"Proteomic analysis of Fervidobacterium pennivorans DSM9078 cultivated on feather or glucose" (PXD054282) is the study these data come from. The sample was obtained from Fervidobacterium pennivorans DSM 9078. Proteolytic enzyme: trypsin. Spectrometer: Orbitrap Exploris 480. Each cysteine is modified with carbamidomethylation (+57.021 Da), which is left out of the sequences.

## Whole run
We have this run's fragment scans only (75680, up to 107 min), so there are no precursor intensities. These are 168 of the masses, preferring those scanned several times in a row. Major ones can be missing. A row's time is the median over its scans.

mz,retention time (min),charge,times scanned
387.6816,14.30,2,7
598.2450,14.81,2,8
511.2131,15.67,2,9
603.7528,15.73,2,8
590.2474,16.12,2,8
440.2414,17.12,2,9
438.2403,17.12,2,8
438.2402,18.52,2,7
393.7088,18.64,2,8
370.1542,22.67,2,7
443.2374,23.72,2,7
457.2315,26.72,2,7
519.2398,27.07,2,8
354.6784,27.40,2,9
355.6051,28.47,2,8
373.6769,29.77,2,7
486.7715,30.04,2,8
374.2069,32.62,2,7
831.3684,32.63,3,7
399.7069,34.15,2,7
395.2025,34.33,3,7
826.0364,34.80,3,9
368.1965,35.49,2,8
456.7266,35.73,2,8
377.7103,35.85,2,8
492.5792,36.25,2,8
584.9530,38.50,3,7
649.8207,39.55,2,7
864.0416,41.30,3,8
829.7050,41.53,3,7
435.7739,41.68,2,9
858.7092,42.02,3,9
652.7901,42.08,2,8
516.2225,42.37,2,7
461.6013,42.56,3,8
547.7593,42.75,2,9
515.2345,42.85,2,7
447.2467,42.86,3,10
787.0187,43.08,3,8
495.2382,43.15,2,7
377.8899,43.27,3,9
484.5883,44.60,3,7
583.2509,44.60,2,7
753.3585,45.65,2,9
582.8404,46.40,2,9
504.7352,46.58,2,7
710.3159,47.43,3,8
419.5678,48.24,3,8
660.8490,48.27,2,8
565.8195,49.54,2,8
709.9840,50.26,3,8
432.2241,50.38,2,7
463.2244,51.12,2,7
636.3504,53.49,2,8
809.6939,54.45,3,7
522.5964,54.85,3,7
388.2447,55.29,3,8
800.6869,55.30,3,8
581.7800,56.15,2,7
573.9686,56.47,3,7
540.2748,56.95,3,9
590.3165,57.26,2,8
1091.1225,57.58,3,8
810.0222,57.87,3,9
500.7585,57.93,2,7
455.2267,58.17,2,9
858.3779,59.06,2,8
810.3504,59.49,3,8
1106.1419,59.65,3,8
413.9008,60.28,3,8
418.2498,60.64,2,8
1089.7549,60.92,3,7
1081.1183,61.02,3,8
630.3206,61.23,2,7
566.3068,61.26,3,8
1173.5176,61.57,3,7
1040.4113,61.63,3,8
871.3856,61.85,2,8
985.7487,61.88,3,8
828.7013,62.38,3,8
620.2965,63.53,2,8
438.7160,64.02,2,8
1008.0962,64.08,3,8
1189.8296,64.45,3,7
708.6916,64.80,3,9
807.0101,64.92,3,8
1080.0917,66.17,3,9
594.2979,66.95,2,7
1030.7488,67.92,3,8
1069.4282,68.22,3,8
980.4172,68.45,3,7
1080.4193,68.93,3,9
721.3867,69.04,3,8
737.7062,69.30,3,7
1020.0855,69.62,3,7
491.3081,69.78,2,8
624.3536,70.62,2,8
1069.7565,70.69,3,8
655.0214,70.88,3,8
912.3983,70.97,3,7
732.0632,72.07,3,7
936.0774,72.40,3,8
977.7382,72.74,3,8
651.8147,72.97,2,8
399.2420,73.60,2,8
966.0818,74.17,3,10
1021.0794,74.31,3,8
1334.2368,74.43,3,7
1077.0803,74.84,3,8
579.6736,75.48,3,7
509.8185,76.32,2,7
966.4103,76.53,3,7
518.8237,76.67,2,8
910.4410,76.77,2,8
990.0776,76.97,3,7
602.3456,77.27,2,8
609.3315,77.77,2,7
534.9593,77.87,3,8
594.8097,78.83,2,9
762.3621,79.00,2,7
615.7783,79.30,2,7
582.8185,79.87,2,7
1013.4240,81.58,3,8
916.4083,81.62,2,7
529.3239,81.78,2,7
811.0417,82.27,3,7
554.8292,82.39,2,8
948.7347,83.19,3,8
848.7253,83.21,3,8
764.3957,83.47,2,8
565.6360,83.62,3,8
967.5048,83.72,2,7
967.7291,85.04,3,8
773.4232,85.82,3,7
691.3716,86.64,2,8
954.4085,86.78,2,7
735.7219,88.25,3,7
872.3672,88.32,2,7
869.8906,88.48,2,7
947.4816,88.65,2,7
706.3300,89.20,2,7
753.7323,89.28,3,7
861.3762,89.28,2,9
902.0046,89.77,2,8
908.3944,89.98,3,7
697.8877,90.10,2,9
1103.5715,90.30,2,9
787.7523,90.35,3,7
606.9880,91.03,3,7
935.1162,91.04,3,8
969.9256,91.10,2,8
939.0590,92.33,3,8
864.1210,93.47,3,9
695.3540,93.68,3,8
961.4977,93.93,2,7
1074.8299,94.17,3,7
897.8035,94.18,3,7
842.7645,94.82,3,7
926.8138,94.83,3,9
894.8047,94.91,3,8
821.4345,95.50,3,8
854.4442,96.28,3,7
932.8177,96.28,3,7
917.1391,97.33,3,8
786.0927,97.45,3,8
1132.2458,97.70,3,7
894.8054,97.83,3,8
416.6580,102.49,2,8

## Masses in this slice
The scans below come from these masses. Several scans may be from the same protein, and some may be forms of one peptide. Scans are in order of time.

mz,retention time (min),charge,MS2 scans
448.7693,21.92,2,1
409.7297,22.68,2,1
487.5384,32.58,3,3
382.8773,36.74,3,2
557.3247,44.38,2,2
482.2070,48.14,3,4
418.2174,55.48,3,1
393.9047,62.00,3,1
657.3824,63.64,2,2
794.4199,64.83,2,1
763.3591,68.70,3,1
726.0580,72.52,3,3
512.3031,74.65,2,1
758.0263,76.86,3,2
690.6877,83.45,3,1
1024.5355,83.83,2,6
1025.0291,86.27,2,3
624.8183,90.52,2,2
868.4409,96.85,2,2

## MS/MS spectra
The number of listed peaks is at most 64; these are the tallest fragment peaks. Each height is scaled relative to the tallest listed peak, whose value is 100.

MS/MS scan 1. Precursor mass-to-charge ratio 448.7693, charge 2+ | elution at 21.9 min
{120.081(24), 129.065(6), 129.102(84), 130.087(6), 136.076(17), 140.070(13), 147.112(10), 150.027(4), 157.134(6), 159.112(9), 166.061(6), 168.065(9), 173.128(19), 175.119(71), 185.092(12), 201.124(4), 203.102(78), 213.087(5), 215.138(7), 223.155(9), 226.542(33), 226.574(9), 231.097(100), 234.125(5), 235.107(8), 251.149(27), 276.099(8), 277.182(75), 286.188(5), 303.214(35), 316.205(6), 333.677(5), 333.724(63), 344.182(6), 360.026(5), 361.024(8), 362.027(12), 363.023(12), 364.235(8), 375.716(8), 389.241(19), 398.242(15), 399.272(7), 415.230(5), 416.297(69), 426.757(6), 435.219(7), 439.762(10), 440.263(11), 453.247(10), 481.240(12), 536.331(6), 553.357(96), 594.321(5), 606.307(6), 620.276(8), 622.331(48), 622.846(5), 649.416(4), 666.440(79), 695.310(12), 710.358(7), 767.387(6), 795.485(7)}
Annotated peaks: none
Candidates, best first: unassigned

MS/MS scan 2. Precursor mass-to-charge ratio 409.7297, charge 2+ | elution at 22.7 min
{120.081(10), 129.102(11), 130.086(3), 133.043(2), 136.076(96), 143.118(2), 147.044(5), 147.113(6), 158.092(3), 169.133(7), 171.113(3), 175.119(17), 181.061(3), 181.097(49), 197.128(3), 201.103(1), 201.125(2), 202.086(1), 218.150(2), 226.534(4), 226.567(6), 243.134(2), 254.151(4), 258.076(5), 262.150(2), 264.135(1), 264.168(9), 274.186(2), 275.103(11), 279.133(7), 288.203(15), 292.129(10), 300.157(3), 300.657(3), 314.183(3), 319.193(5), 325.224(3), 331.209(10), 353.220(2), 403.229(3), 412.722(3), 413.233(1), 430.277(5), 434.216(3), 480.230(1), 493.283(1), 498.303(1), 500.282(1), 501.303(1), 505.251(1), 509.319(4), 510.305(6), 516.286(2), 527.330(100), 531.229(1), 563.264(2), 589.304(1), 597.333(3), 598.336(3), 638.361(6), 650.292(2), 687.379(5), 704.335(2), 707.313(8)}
Annotated peaks:
  175.12 y1
  274.19 y2
  331.21 y3
  430.28 y4
  527.33 y5
  264.17 y5++
  292.13 b2
  158.09 y1-NH3
  314.18 y3-NH3
  510.31 y5-NH3
  638.36 y6-NH3
  275.10 b2-NH3
  264.14 a2
  169.13 internal PV-CO
  197.13 internal PV
  254.15 internal PVG
  353.22 internal PVGV
  136.08 immonium Y
Candidates, best first:
  YQPVGVR: 0.99
Protein: ABC-type dipeptide transport system, periplasmic component (Ferpe_0761, H9UBI5)

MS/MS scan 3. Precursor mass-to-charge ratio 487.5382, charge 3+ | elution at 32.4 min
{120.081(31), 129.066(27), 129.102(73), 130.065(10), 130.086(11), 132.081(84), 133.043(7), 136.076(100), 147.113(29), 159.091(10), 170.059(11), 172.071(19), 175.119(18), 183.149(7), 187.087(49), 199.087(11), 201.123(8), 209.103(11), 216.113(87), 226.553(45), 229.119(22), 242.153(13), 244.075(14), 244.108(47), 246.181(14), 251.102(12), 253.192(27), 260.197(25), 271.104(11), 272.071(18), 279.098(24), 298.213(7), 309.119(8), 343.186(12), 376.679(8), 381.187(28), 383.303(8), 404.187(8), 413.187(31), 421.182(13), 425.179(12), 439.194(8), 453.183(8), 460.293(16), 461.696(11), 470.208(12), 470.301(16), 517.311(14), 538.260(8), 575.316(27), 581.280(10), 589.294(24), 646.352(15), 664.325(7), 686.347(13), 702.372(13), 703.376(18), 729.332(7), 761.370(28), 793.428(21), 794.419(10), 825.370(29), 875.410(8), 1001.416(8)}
Annotated peaks:
  271.10 y2
  425.18 y4
  581.28 y5
  825.37 y7
  413.19 y7++
  470.21 y8++
  244.11 b2
  761.37 y7-CH4SO
  381.19 y7-CH4SO++
  404.19 y7-H2O++
  875.41 y8-CH4SO
  461.70 y8-NH3++
  216.11 a2
  136.08 immonium Y
  159.09 immonium W
Candidates, best first:
  GWYDNPM(+15.99)RPGHD: 0.98
Protein: ABC-type dipeptide transport system, periplasmic component (Ferpe_0761, H9UBI5)

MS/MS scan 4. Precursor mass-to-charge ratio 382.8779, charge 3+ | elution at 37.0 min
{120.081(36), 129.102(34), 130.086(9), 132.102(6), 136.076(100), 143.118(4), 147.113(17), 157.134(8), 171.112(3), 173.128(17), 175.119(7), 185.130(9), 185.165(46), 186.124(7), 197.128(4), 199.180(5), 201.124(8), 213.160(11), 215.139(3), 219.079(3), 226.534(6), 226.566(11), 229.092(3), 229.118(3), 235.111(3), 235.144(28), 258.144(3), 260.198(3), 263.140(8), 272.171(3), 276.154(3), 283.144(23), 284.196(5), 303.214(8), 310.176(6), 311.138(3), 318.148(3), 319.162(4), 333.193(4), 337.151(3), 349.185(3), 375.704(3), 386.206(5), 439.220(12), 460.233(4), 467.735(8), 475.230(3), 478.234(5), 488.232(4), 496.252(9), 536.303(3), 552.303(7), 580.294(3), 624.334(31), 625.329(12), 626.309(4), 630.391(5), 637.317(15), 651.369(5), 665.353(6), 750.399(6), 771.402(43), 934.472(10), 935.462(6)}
Annotated peaks:
  147.11 y1
  276.15 y2
  439.22 y3
  624.33 y5
  771.40 y6
  386.21 y6++
  934.47 y7
  467.74 y7++
  213.16 b2
  129.10 y1-H2O
  130.09 y1-NH3
  258.14 y2-H2O
  185.17 a2
  186.12 internal GK
  235.14 internal VY-CO
  263.14 internal VY
  283.14 internal YF-CO
  311.14 internal YF
  333.19 internal FGK
  349.19 internal GKY
  496.25 internal YFGK
  120.08 immonium F
  136.08 immonium Y
Candidates, best first:
  IVYFGKYEK: 0.99
Protein: ABC-type multidrug transport system, ATPase component (Ferpe_0958, H9UC25)
Likely co-fragmented peptide: LAVLLGGGGHPR/3 at m/z 382.90, with y1 175.12, b2 185.13, y2 272.17, b3 284.20, y6 580.29, y7 637.32, y8 750.40

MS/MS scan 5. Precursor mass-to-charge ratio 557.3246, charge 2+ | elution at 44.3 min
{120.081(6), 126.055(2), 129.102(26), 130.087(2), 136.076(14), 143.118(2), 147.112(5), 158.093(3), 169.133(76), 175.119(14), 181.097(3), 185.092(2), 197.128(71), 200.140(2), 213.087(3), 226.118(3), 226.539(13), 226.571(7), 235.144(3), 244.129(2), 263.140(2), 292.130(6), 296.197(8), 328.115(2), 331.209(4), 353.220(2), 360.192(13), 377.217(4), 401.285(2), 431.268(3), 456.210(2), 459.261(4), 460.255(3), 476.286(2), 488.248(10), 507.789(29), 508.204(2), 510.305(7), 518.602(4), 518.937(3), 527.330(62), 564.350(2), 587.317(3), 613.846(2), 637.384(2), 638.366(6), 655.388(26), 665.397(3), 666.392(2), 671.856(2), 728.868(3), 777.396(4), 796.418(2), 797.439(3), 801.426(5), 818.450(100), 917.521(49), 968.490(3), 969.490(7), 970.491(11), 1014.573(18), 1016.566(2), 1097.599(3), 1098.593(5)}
Relative to scan 2, the neutral mass is about 295.19 Da heavier. Shared peaks include that scan's y1, y3 and y5. Shifted by that mass: scan 2's b2 to 587.32 (b5 here).
Annotated peaks:
  175.12 y1
  331.21 y3
  527.33 y5
  655.39 y6
  818.45 y7
  917.52 y8
  1014.57 y9
  507.79 y9++
  197.13 b2
  296.20 b3
  459.26 b4
  587.32 b5
  158.09 y1-NH3
  510.31 y5-NH3
  638.37 y6-NH3
  801.43 y7-NH3
  169.13 a2
  431.27 a4
  226.12 internal QP
  235.14 internal VY-CO
  263.14 internal VY
  292.13 internal YQ
  353.22 internal PVGV
  360.19 internal PVY
  488.25 internal PVYQ
  136.08 immonium Y
Candidates, best first:
  VPVYQPVGVR: 0.99
Protein: ABC-type dipeptide transport system, periplasmic component (Ferpe_0761, H9UBI5)

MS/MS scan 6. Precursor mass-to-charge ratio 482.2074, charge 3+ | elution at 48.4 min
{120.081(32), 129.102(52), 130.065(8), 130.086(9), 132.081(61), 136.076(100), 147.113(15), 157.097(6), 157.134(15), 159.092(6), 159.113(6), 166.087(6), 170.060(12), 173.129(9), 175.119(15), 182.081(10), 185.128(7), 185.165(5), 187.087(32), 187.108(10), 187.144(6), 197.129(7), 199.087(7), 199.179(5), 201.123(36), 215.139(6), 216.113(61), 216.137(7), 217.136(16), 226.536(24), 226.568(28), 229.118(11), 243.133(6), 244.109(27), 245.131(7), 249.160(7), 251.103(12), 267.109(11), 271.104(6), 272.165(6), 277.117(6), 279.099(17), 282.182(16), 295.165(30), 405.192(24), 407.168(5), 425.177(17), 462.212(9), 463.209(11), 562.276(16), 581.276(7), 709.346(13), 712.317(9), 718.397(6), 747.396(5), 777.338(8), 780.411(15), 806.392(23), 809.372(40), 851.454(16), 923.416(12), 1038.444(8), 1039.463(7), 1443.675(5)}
Relative to scan 3, the neutral mass is about 15.99 Da lighter. Recurring here: scan 3's b2, y2, y4 and y5. Moved by the same mass, divided by the ion's charge: scan 3's y7 to 809.37, y7++ to 405.19, y8++ to 462.21.
Annotated peaks:
  271.10 y2
  425.18 y4
  581.28 y5
  712.32 y6
  809.37 y7
  405.19 y7++
  923.42 y8
  462.21 y8++
  1038.44 y9
  244.11 b2
  407.17 b3
  216.11 a2
  136.08 immonium Y
  159.09 immonium W
Candidates, best first:
  GWYDNPMRPGHD: 0.99
Protein: ABC-type dipeptide transport system, periplasmic component (Ferpe_0761, H9UBI5)

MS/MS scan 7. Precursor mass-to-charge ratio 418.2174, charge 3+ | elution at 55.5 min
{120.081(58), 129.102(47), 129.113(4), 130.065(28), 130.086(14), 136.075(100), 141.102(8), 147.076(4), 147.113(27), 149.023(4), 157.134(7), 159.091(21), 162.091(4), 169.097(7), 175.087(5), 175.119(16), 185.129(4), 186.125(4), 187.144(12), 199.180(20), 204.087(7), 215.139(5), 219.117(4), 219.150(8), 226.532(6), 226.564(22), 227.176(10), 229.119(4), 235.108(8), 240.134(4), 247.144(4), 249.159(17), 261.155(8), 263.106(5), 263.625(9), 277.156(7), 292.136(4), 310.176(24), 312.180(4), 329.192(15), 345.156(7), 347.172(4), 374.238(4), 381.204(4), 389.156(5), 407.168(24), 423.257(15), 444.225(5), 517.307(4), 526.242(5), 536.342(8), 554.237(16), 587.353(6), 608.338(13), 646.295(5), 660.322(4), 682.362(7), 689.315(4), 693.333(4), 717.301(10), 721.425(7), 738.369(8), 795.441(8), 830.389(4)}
Annotated peaks:
  147.11 y1
  310.18 y2
  423.26 y3
  536.34 y4
  292.14 b3
  407.17 b4
  204.09 b4++
  554.24 b5
  717.30 b6
  830.39 b7
  129.10 y1-H2O
  130.09 y1-NH3
  147.08 y2-NH3++
  389.16 b4-H2O
  526.24 a5
  199.18 internal IL-CO
  227.18 internal IL
  249.16 internal YI-CO
  277.16 internal YI
  120.08 immonium F
  136.08 immonium Y
Candidates, best first:
  PGHDFYILYK: 0.99
Protein: ABC-type dipeptide transport system, periplasmic component (Ferpe_0761, H9UBI5)

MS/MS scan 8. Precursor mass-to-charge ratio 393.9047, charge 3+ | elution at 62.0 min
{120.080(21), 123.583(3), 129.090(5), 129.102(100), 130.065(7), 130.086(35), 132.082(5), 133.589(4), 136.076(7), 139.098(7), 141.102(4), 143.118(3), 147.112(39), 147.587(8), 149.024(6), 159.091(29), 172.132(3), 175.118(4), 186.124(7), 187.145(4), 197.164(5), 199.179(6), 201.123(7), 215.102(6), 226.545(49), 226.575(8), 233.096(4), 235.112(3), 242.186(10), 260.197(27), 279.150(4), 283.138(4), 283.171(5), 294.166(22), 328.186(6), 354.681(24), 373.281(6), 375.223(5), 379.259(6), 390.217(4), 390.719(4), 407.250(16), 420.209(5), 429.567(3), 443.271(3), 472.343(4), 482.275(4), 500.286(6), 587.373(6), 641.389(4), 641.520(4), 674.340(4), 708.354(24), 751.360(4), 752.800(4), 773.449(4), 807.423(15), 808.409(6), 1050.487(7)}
Annotated peaks:
  147.11 y1
  260.20 y2
  373.28 y3
  187.15 y3++
  472.34 y4
  587.37 y5
  773.45 y6
  294.17 b2
  147.59 b2++
  407.25 b3
  708.35 b5
  354.68 b5++
  807.42 b6
  129.10 y1-H2O
  130.09 y1-NH3
  242.19 y2-H2O
  379.26 a3
  215.10 internal DV
  328.19 internal DVI
  159.09 immonium W
Candidates, best first:
  RHLWDVILK: 0.99
Protein: ABC-type multidrug transport system, ATPase component (Ferpe_0958, H9UC25)

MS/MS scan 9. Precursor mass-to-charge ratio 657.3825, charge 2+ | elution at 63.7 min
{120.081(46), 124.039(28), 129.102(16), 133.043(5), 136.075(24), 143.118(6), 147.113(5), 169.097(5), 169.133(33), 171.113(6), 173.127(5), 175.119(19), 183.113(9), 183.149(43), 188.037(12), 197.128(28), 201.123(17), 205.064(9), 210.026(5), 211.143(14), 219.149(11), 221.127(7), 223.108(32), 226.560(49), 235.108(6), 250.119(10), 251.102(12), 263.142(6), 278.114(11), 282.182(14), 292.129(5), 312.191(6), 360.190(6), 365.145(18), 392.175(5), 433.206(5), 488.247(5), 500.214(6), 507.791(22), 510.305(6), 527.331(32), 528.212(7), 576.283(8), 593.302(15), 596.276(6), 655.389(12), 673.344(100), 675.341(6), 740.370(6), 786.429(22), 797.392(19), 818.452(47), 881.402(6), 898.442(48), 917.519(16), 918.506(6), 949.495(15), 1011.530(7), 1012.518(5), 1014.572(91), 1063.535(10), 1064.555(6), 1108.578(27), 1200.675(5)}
Relative to scan 5, the neutral mass is about 200.12 Da heavier. Recurring here: that scan's y1, y5, y6, y7, y8, y9 and y9++.
Annotated peaks:
  175.12 y1
  527.33 y5
  655.39 y6
  818.45 y7
  917.52 y8
  1014.57 y9
  507.79 y9++
  1200.68 y11
  201.12 b2
  510.31 y5-NH3
  183.11 b2-H2O
  282.18 b3-H2O
  173.13 a2
  360.19 internal PVY
  488.25 internal PVYQ
  136.08 immonium Y
Candidates, best first:
  ISVPVYQPVGVR: 0.99
Protein: ABC-type dipeptide transport system, periplasmic component (Ferpe_0761, H9UBI5)

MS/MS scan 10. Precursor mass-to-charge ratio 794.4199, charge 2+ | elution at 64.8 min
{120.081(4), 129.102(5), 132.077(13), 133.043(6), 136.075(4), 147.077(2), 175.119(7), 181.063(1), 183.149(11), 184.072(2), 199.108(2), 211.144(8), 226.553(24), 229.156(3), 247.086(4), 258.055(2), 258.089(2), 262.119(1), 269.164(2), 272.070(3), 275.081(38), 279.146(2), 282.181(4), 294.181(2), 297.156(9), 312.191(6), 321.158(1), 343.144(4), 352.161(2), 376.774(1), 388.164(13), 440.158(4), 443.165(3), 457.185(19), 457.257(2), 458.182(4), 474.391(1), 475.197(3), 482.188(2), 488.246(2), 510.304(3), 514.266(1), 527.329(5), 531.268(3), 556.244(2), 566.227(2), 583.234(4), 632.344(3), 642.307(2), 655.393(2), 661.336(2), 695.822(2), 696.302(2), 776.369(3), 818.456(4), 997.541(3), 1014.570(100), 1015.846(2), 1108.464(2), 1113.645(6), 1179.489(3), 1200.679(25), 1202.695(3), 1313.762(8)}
Compared with scan 9, the neutral mass is about 274.07 Da heavier. Shared peaks include that scan's y1, y5, y6, y7, y9 and y11. Moved by the same mass: that scan's b2 to 475.20 (b4 here).
Annotated peaks:
  175.12 y1
  527.33 y5
  655.39 y6
  818.46 y7
  1014.57 y9
  1113.65 y10
  1200.68 y11
  1313.76 y12
  275.08 b2
  388.16 b3
  475.20 b4
  510.30 y5-NH3
  997.54 y9-NH3
  258.06 b2-NH3
  457.19 b4-H2O
  556.24 b5-H2O
  247.09 a2
  133.04 immonium C(cam)
  136.08 immonium Y
Candidates, best first:
  NCISVPVYQPVGVR: 0.99
Protein: ABC-type dipeptide transport system, periplasmic component (Ferpe_0761, H9UBI5)

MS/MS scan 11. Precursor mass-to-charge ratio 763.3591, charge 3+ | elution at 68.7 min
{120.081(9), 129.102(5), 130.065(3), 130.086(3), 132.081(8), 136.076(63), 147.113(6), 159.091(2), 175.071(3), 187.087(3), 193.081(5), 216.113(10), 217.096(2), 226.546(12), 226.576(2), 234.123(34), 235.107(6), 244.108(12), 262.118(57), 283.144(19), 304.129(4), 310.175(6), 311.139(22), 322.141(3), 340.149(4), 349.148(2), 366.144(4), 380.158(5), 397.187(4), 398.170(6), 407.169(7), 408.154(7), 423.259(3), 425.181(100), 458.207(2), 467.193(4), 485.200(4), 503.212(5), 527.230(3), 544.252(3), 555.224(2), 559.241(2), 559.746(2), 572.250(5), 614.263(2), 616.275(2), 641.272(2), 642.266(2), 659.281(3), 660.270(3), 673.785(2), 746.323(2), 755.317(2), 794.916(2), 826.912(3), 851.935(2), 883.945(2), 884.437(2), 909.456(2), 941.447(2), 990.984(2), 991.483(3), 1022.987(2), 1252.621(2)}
Against scan 3, the neutral mass is about 827.46 Da heavier. The peaks in common include that scan's b2. Shifted by that mass, divided by the ion's charge: scan 3's y4 to 1252.62 (y10 here), y7++ to 826.91 (y13++ here), y8++ to 883.95 (y14++ here).
Annotated peaks:
  147.11 y1
  310.18 y2
  423.26 y3
  1252.62 y10
  826.91 y13++
  883.95 y14++
  941.45 y15++
  1022.99 y16++
  244.11 b2
  407.17 b3
  129.10 y1-H2O
  130.09 y1-NH3
  794.92 y13-CH4SO++
  851.94 y14-CH4SO++
  990.98 y16-CH4SO++
  216.11 a2
  120.08 immonium F
  136.08 immonium Y
  159.09 immonium W
  991.48 y16-CH4SO++ iso1
Candidates, best first:
  GWYDNPM(+15.99)RPGHDFYILYK: 0.90
Protein: ABC-type dipeptide transport system, periplasmic component (Ferpe_0761, H9UBI5)

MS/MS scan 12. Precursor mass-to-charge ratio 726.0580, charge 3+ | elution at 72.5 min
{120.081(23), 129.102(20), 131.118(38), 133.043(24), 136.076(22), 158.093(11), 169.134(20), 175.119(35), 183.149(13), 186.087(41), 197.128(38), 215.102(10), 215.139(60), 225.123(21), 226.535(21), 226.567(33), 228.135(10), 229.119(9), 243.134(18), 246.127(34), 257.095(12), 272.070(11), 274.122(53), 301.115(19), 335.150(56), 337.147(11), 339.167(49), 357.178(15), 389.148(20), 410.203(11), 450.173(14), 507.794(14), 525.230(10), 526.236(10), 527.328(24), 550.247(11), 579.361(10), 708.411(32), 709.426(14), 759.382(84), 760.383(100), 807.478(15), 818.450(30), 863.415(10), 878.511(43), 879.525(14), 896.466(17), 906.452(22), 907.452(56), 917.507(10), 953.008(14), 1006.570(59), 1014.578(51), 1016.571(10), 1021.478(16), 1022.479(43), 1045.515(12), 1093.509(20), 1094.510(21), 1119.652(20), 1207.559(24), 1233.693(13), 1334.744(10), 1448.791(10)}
Compared with scan 10, this peptide measures about 588.33 Da heavier. The peaks in common include scan 10's y1, y5, y7 and y9. Moved by the same mass: scan 10's b2 to 863.42 (b7 here).
Annotated peaks:
  175.12 y1
  527.33 y5
  818.45 y7
  917.51 y8
  1014.58 y9
  507.79 y9++
  863.42 b7
  158.09 y1-NH3
  1045.52 b9-H2O
  120.08 immonium F
  133.04 immonium C(cam)
  136.08 immonium Y
Candidates, best first:
  KFVVDNCISVPVYQPVGVR: 0.90
Protein: ABC-type dipeptide transport system, periplasmic component (Ferpe_0761, H9UBI5)

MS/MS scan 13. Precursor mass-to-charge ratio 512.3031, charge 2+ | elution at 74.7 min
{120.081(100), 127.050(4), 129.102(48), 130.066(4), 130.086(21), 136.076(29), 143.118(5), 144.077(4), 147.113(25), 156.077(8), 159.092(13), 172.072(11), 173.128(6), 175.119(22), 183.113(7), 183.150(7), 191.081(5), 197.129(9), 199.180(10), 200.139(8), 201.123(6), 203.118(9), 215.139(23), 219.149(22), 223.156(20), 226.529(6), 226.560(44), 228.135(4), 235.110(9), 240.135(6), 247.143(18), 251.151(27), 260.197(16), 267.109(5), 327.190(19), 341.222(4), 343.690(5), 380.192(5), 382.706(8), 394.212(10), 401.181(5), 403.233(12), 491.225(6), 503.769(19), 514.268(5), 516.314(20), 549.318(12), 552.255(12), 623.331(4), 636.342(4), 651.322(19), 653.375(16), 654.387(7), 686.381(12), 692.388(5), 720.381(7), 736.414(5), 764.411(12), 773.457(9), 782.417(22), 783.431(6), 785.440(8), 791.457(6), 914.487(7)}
Against scan 8, the neutral mass is about 156.10 Da lighter. The peaks in common include scan 8's y1, y2 and y6. Shifted by that mass: scan 8's b3 to 251.15 (b2 here), b5 to 552.26 (b4 here), b6 to 651.32 (b5 here).
Annotated peaks:
  147.11 y1
  260.20 y2
  773.46 y6
  251.15 b2
  552.26 b4
  651.32 b5
  764.41 b6
  382.71 b6++
  129.10 y1-H2O
  130.09 y1-NH3
  223.16 a2
  623.33 a5
  736.41 a6
  401.18 internal WDV
  514.27 internal LWDV
  159.09 immonium W
Candidates, best first:
  HLWDVILK: 0.99
Protein: ABC-type multidrug transport system, ATPase component (Ferpe_0958, H9UC25)

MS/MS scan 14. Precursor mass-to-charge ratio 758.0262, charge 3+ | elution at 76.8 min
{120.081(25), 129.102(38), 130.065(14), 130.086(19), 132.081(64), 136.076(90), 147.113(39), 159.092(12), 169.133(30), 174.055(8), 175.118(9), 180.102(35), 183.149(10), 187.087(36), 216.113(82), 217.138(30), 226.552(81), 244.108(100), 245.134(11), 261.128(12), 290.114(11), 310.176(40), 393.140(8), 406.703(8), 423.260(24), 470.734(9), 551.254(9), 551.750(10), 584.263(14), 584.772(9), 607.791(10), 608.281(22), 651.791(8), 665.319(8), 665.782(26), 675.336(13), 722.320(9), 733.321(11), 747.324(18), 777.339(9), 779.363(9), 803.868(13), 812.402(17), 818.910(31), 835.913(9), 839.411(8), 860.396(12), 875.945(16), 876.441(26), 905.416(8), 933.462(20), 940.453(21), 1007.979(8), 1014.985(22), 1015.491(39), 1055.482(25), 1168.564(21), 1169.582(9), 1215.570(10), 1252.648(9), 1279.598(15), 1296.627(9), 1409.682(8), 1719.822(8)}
Against scan 11, this peptide measures about 16.00 Da lighter. Shared peaks include scan 11's b2, y1, y2, y3 and y10. Moved by the same mass, divided by the ion's charge: scan 11's y14++ to 875.95, y15++ to 933.46, y16++ to 1014.99.
Annotated peaks:
  147.11 y1
  310.18 y2
  423.26 y3
  1252.65 y10
  875.95 y14++
  933.46 y15++
  1014.99 y16++
  244.11 b2
  129.10 y1-H2O
  130.09 y1-NH3
  216.11 a2
  393.14 internal YDN
  120.08 immonium F
  136.08 immonium Y
  159.09 immonium W
  876.44 y14++ iso1
  1015.49 y16++ iso1
Candidates, best first:
  GWYDNPMRPGHDFYILYK: 0.90
Protein: ABC-type dipeptide transport system, periplasmic component (Ferpe_0761, H9UBI5)

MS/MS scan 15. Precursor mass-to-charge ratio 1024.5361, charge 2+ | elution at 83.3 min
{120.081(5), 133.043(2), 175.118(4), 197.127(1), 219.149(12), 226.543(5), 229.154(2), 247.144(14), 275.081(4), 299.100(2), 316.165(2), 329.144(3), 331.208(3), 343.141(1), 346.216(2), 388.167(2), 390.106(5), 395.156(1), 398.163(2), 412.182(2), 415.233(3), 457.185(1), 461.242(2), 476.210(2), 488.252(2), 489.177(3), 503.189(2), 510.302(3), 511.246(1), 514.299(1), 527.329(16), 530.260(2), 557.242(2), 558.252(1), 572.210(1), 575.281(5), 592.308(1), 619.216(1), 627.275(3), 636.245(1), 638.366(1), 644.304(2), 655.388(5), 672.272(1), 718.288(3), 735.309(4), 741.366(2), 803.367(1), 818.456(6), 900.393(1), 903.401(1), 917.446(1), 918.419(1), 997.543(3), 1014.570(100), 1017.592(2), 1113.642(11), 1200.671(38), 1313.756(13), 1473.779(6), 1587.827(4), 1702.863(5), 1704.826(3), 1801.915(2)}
Relative to scan 12, this peptide measures about 128.09 Da lighter. The peaks in common include scan 12's y1, y5, y7 and y9. Moved by the same mass: scan 12's b7 to 735.31 (b6 here).
Annotated peaks:
  175.12 y1
  331.21 y3
  527.33 y5
  655.39 y6
  818.46 y7
  1014.57 y9
  1113.64 y10
  1200.67 y11
  1313.76 y12
  1473.78 y13
  1587.83 y14
  1702.86 y15
  1801.92 y16
  247.14 b2
  346.22 b3
  461.24 b4
  575.28 b5
  735.31 b6
  510.30 y5-NH3
  638.37 y6-NH3
  997.54 y9-NH3
  558.25 b5-NH3
  718.29 b6-NH3
  219.15 a2
  197.13 internal VP
  275.08 internal NC
  329.14 internal VDN
  388.17 internal NCI
  390.11 internal DNC
  488.25 internal PVYQ
  489.18 internal VDNC
  503.19 internal DNCI
  120.08 immonium F
  133.04 immonium C(cam)
Candidates, best first:
  FVVDNCISVPVYQPVGVR: 0.99
Protein: ABC-type dipeptide transport system, periplasmic component (Ferpe_0761, H9UBI5)

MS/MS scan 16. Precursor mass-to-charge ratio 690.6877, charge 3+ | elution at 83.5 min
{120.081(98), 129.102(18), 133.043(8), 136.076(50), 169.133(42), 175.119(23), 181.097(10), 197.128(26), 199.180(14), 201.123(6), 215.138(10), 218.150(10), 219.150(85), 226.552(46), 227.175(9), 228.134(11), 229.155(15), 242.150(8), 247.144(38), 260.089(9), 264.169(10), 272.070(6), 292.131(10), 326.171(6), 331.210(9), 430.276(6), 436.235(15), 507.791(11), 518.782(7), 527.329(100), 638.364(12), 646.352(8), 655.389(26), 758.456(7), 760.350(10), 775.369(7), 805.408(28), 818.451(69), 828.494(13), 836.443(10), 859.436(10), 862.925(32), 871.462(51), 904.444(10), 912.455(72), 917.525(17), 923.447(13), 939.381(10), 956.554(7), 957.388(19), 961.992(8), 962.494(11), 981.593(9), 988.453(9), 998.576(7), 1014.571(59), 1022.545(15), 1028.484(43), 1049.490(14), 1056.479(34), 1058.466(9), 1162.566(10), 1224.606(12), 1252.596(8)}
Compared with scan 15, this peptide measures about 21.98 Da heavier. The peaks in common include scan 15's b2, y1, y3, y5, y6, y7 and y9.
Annotated peaks:
  175.12 y1
  331.21 y3
  430.28 y4
  527.33 y5
  264.17 y5++
  655.39 y6
  818.45 y7
  917.53 y8
  1014.57 y9
  507.79 y9++
  862.93 y15++
  912.46 y16++
  961.99 y17++
  247.14 b2
  1056.48 b9
  1252.60 b11
  638.36 y6-NH3
  219.15 a2
  1028.48 a9
  1224.61 a11
  169.13 internal VP-CO
  197.13 internal VP
  201.12 internal IS
  292.13 internal YQ
  120.08 immonium F
  133.04 immonium C(cam)
  136.08 immonium Y
  962.49 y17++ iso1
Candidates, best first:
  FVVDNCISVPVYQPVGVR with a sodium ion in place of a proton (+21.982 Da); the site is not settled: 0.90
Protein: ABC-type dipeptide transport system, periplasmic component (Ferpe_0761, H9UBI5)

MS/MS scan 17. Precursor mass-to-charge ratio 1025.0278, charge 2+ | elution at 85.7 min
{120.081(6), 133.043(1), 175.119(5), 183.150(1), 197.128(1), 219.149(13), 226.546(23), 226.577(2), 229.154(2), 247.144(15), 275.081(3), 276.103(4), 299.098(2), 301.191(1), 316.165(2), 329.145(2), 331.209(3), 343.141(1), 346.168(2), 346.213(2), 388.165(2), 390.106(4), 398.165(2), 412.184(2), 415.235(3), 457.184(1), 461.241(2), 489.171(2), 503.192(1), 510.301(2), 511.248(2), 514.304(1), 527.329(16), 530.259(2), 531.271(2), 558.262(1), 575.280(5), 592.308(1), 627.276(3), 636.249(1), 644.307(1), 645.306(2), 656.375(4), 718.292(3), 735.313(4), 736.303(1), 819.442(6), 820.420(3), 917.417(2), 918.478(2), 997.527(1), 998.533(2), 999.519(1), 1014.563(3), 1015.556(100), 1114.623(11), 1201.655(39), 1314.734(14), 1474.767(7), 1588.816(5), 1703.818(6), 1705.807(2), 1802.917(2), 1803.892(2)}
Compared with scan 15, the neutral mass is about 0.98 Da heavier. The peaks in common include scan 15's b2, b3, b4, b5, b6, y1, y3 and y5. Shifted by that mass: that scan's y6 to 656.38, y7 to 819.44, y9 to 1015.56, y10 to 1114.62, y11 to 1201.66.
Annotated peaks:
  175.12 y1
  331.21 y3
  527.33 y5
  656.38 y6
  819.44 y7
  1015.56 y9
  1114.62 y10
  1201.66 y11
  1314.73 y12
  1474.77 y13
  1588.82 y14
  1703.82 y15
  1802.92 y16
  247.14 b2
  346.21 b3
  461.24 b4
  575.28 b5
  735.31 b6
  510.30 y5-NH3
  998.53 y9-NH3
  558.26 b5-NH3
  718.29 b6-NH3
  917.42 b8-H2O
  219.15 a2
  197.13 internal VP
  275.08 internal NC
  329.15 internal VDN
  388.17 internal NCI
  390.11 internal DNC
  503.19 internal DNCI
  120.08 immonium F
  133.04 immonium C(cam)
Candidates, best first:
  FVVDNCISVPVYQ(+0.98)PVGVR: 0.99
Protein: ABC-type dipeptide transport system, periplasmic component (Ferpe_0761, H9UBI5)

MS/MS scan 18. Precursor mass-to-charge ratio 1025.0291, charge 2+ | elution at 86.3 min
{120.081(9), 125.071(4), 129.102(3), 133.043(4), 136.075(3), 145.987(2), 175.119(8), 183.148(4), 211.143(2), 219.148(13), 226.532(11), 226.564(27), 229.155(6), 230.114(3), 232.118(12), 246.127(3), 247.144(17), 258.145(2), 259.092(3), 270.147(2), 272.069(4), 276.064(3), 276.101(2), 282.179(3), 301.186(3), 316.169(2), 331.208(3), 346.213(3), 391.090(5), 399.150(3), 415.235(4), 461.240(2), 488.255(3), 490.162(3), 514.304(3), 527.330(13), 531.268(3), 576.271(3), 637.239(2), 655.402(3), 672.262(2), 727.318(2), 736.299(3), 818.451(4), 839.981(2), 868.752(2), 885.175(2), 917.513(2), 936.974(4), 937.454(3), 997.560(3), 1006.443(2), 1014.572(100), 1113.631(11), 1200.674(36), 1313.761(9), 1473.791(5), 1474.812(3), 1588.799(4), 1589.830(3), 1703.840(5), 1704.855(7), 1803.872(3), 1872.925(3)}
The same precursor as scan 17. A modification may sit on another residue here, which would move the fragments between the two sites. The peaks in common include that scan's b2, b3, b4, y1, y3, y5 and y15.
Annotated peaks:
  175.12 y1
  331.21 y3
  527.33 y5
  818.45 y7
  917.51 y8
  1014.57 y9
  1113.63 y10
  1200.67 y11
  1313.76 y12
  1473.79 y13
  1703.84 y15
  247.14 b2
  346.21 b3
  461.24 b4
  576.27 b5
  736.30 b6
  219.15 a2
  276.06 internal N(+0.98)C
  391.09 internal DN(+0.98)C
  490.16 internal VDN(+0.98)C
  120.08 immonium F
  133.04 immonium C(cam)
  136.08 immonium Y
  1704.86 y15 iso1
Candidates, best first:
  FVVDN(+0.98)CISVPVYQPVGVR: 0.99
Protein: ABC-type dipeptide transport system, periplasmic component (Ferpe_0761, H9UBI5)

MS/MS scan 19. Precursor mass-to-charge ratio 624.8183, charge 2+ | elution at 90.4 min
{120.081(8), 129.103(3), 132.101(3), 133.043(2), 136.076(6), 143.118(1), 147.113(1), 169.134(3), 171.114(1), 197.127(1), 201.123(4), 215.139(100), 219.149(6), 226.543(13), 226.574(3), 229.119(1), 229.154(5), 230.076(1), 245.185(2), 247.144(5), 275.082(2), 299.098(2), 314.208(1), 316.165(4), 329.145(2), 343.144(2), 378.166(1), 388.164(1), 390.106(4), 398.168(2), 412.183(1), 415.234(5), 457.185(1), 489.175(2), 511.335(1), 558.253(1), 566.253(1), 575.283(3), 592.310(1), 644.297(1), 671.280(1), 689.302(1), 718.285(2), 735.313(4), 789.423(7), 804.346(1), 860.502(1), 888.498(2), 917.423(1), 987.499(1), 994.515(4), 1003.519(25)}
Against scan 15, this peptide measures about 799.44 Da lighter. Recurring here: scan 15's b2, b5 and b6. Shifted by that mass: that scan's y9 to 215.14 (y2 here), y10 to 314.21 (y3 here).
Annotated peaks:
  215.14 y2
  314.21 y3
  247.14 b2
  575.28 b5
  735.31 b6
  197.13 y2-H2O
  558.25 b5-NH3
  718.29 b6-NH3
  917.42 b8-H2O
  219.15 a2
  201.12 internal IS
  230.08 internal DN
  275.08 internal NC
  329.15 internal VDN
  388.16 internal NCI
  390.11 internal DNC
  489.18 internal VDNC
  120.08 immonium F
  133.04 immonium C(cam)
Candidates, best first:
  FVVDNCISVPV: 0.99
Protein: ABC-type dipeptide transport system, periplasmic component (Ferpe_0761, H9UBI5)

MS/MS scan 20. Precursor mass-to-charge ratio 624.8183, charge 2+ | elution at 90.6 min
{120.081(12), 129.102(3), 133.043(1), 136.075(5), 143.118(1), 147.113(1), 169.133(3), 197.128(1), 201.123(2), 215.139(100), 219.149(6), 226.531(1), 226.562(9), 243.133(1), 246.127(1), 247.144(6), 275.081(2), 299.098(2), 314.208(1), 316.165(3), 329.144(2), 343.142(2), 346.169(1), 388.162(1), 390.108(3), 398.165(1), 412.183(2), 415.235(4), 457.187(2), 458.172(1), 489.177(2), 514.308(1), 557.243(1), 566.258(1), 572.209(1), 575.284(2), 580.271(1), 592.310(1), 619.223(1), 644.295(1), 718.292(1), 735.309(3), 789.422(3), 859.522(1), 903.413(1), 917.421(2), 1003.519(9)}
Same precursor as scan 19 and at about the same time. Recurring here: scan 19's b2, b5, b6, y2 and y3.
Annotated peaks:
  215.14 y2
  314.21 y3
  903.41 y8
  247.14 b2
  575.28 b5
  735.31 b6
  197.13 y2-H2O
  718.29 b6-NH3
  917.42 b8-H2O
  219.15 a2
  201.12 internal IS
  275.08 internal NC
  329.14 internal VDN
  388.16 internal NCI
  390.11 internal DNC
  489.18 internal VDNC
  120.08 immonium F
  133.04 immonium C(cam)
Candidates, best first:
  FVVDNCISVPV: 0.99
Protein: ABC-type dipeptide transport system, periplasmic component (Ferpe_0761, H9UBI5)

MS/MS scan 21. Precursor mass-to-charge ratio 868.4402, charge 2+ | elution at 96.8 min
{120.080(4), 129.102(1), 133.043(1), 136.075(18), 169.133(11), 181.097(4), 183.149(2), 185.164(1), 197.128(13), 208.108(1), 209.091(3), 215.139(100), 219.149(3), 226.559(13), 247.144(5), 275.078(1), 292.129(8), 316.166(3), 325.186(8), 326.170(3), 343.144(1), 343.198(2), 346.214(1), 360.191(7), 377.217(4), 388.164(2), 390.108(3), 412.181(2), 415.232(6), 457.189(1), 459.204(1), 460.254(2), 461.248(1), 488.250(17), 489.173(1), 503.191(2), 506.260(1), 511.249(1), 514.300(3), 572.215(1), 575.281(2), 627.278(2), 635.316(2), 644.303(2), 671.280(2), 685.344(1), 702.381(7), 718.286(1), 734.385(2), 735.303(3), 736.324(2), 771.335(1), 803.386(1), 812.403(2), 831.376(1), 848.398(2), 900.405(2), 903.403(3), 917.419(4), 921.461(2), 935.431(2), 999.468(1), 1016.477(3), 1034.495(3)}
Relative to scan 15, this peptide measures about 312.19 Da lighter. The peaks in common include scan 15's b2, b3, b5 and b6. Moved by the same mass: that scan's y5 to 215.14 (y2 here), y6 to 343.20 (y3 here), y7 to 506.26 (y4 here), y9 to 702.38 (y6 here).
Annotated peaks:
  215.14 y2
  343.20 y3
  506.26 y4
  702.38 y6
  247.14 b2
  346.21 b3
  575.28 b5
  735.30 b6
  848.40 b7
  935.43 b8
  1034.50 b9
  197.13 y2-H2O
  325.19 y3-H2O
  326.17 y3-NH3
  488.25 y4-H2O
  718.29 b6-NH3
  831.38 b7-NH3
  917.42 b8-H2O
  1016.48 b9-H2O
  219.15 a2
  292.13 internal YQ
  360.19 internal PVY
  388.16 internal NCI
  390.11 internal DNC
  489.17 internal VDNC
  503.19 internal DNCI
  120.08 immonium F
  133.04 immonium C(cam)
  136.08 immonium Y
Candidates, best first:
  FVVDNCISVPVYQPV: 0.99
Protein: ABC-type dipeptide transport system, periplasmic component (Ferpe_0761, H9UBI5)

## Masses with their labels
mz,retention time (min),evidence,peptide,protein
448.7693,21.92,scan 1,no label,-
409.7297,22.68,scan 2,YQPVGVR,"ABC-type dipeptide transport system, periplasmic component (H9UBI5)"
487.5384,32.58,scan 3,GWYDNPM(+15.99)RPGHD,"ABC-type dipeptide transport system, periplasmic component (H9UBI5)"
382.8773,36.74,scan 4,IVYFGKYEK,"ABC-type multidrug transport system, ATPase component (H9UC25)"
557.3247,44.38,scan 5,VPVYQPVGVR,"ABC-type dipeptide transport system, periplasmic component (H9UBI5)"
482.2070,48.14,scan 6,GWYDNPMRPGHD,"ABC-type dipeptide transport system, periplasmic component (H9UBI5)"
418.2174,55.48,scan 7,PGHDFYILYK,"ABC-type dipeptide transport system, periplasmic component (H9UBI5)"
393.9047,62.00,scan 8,RHLWDVILK,"ABC-type multidrug transport system, ATPase component (H9UC25)"
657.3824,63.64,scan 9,ISVPVYQPVGVR,"ABC-type dipeptide transport system, periplasmic component (H9UBI5)"
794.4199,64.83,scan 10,NCISVPVYQPVGVR,"ABC-type dipeptide transport system, periplasmic component (H9UBI5)"
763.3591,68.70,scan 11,GWYDNPM(+15.99)RPGHDFYILYK,"ABC-type dipeptide transport system, periplasmic component (H9UBI5)"
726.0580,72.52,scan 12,KFVVDNCISVPVYQPVGVR,"ABC-type dipeptide transport system, periplasmic component (H9UBI5)"
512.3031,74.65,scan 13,HLWDVILK,"ABC-type multidrug transport system, ATPase component (H9UC25)"
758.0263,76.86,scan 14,GWYDNPMRPGHDFYILYK,"ABC-type dipeptide transport system, periplasmic component (H9UBI5)"
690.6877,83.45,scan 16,FVVDNCISVPVYQPVGVR with a sodium ion in place of a proton (+21.982 Da) (unlocalised),"ABC-type dipeptide transport system, periplasmic component (H9UBI5)"
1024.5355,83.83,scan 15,FVVDNCISVPVYQPVGVR,"ABC-type dipeptide transport system, periplasmic component (H9UBI5)"
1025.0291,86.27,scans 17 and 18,FVVDN(+0.98)CISVPVYQPVGVR,"ABC-type dipeptide transport system, periplasmic component (H9UBI5)"
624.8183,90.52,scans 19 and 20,FVVDNCISVPV,"ABC-type dipeptide transport system, periplasmic component (H9UBI5)"
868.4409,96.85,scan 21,FVVDNCISVPVYQPV,"ABC-type dipeptide transport system, periplasmic component (H9UBI5)"

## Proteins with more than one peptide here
- Scans 2, 3, 5, 6, 7, 9, 10, 11, 12, 14, 15, 16, 17, 18, 19, 20 and 21: 11 peptides of ABC-type dipeptide transport system, periplasmic component (Ferpe_0761, H9UBI5). These scans cover residues 570-588 and 596-613 of its 615 residues.
- Scans 4, 8 and 13: 3 peptides of ABC-type multidrug transport system, ATPase component (Ferpe_0958, H9UC25). These scans cover residues 64-72 and 169-177 of its 293 residues.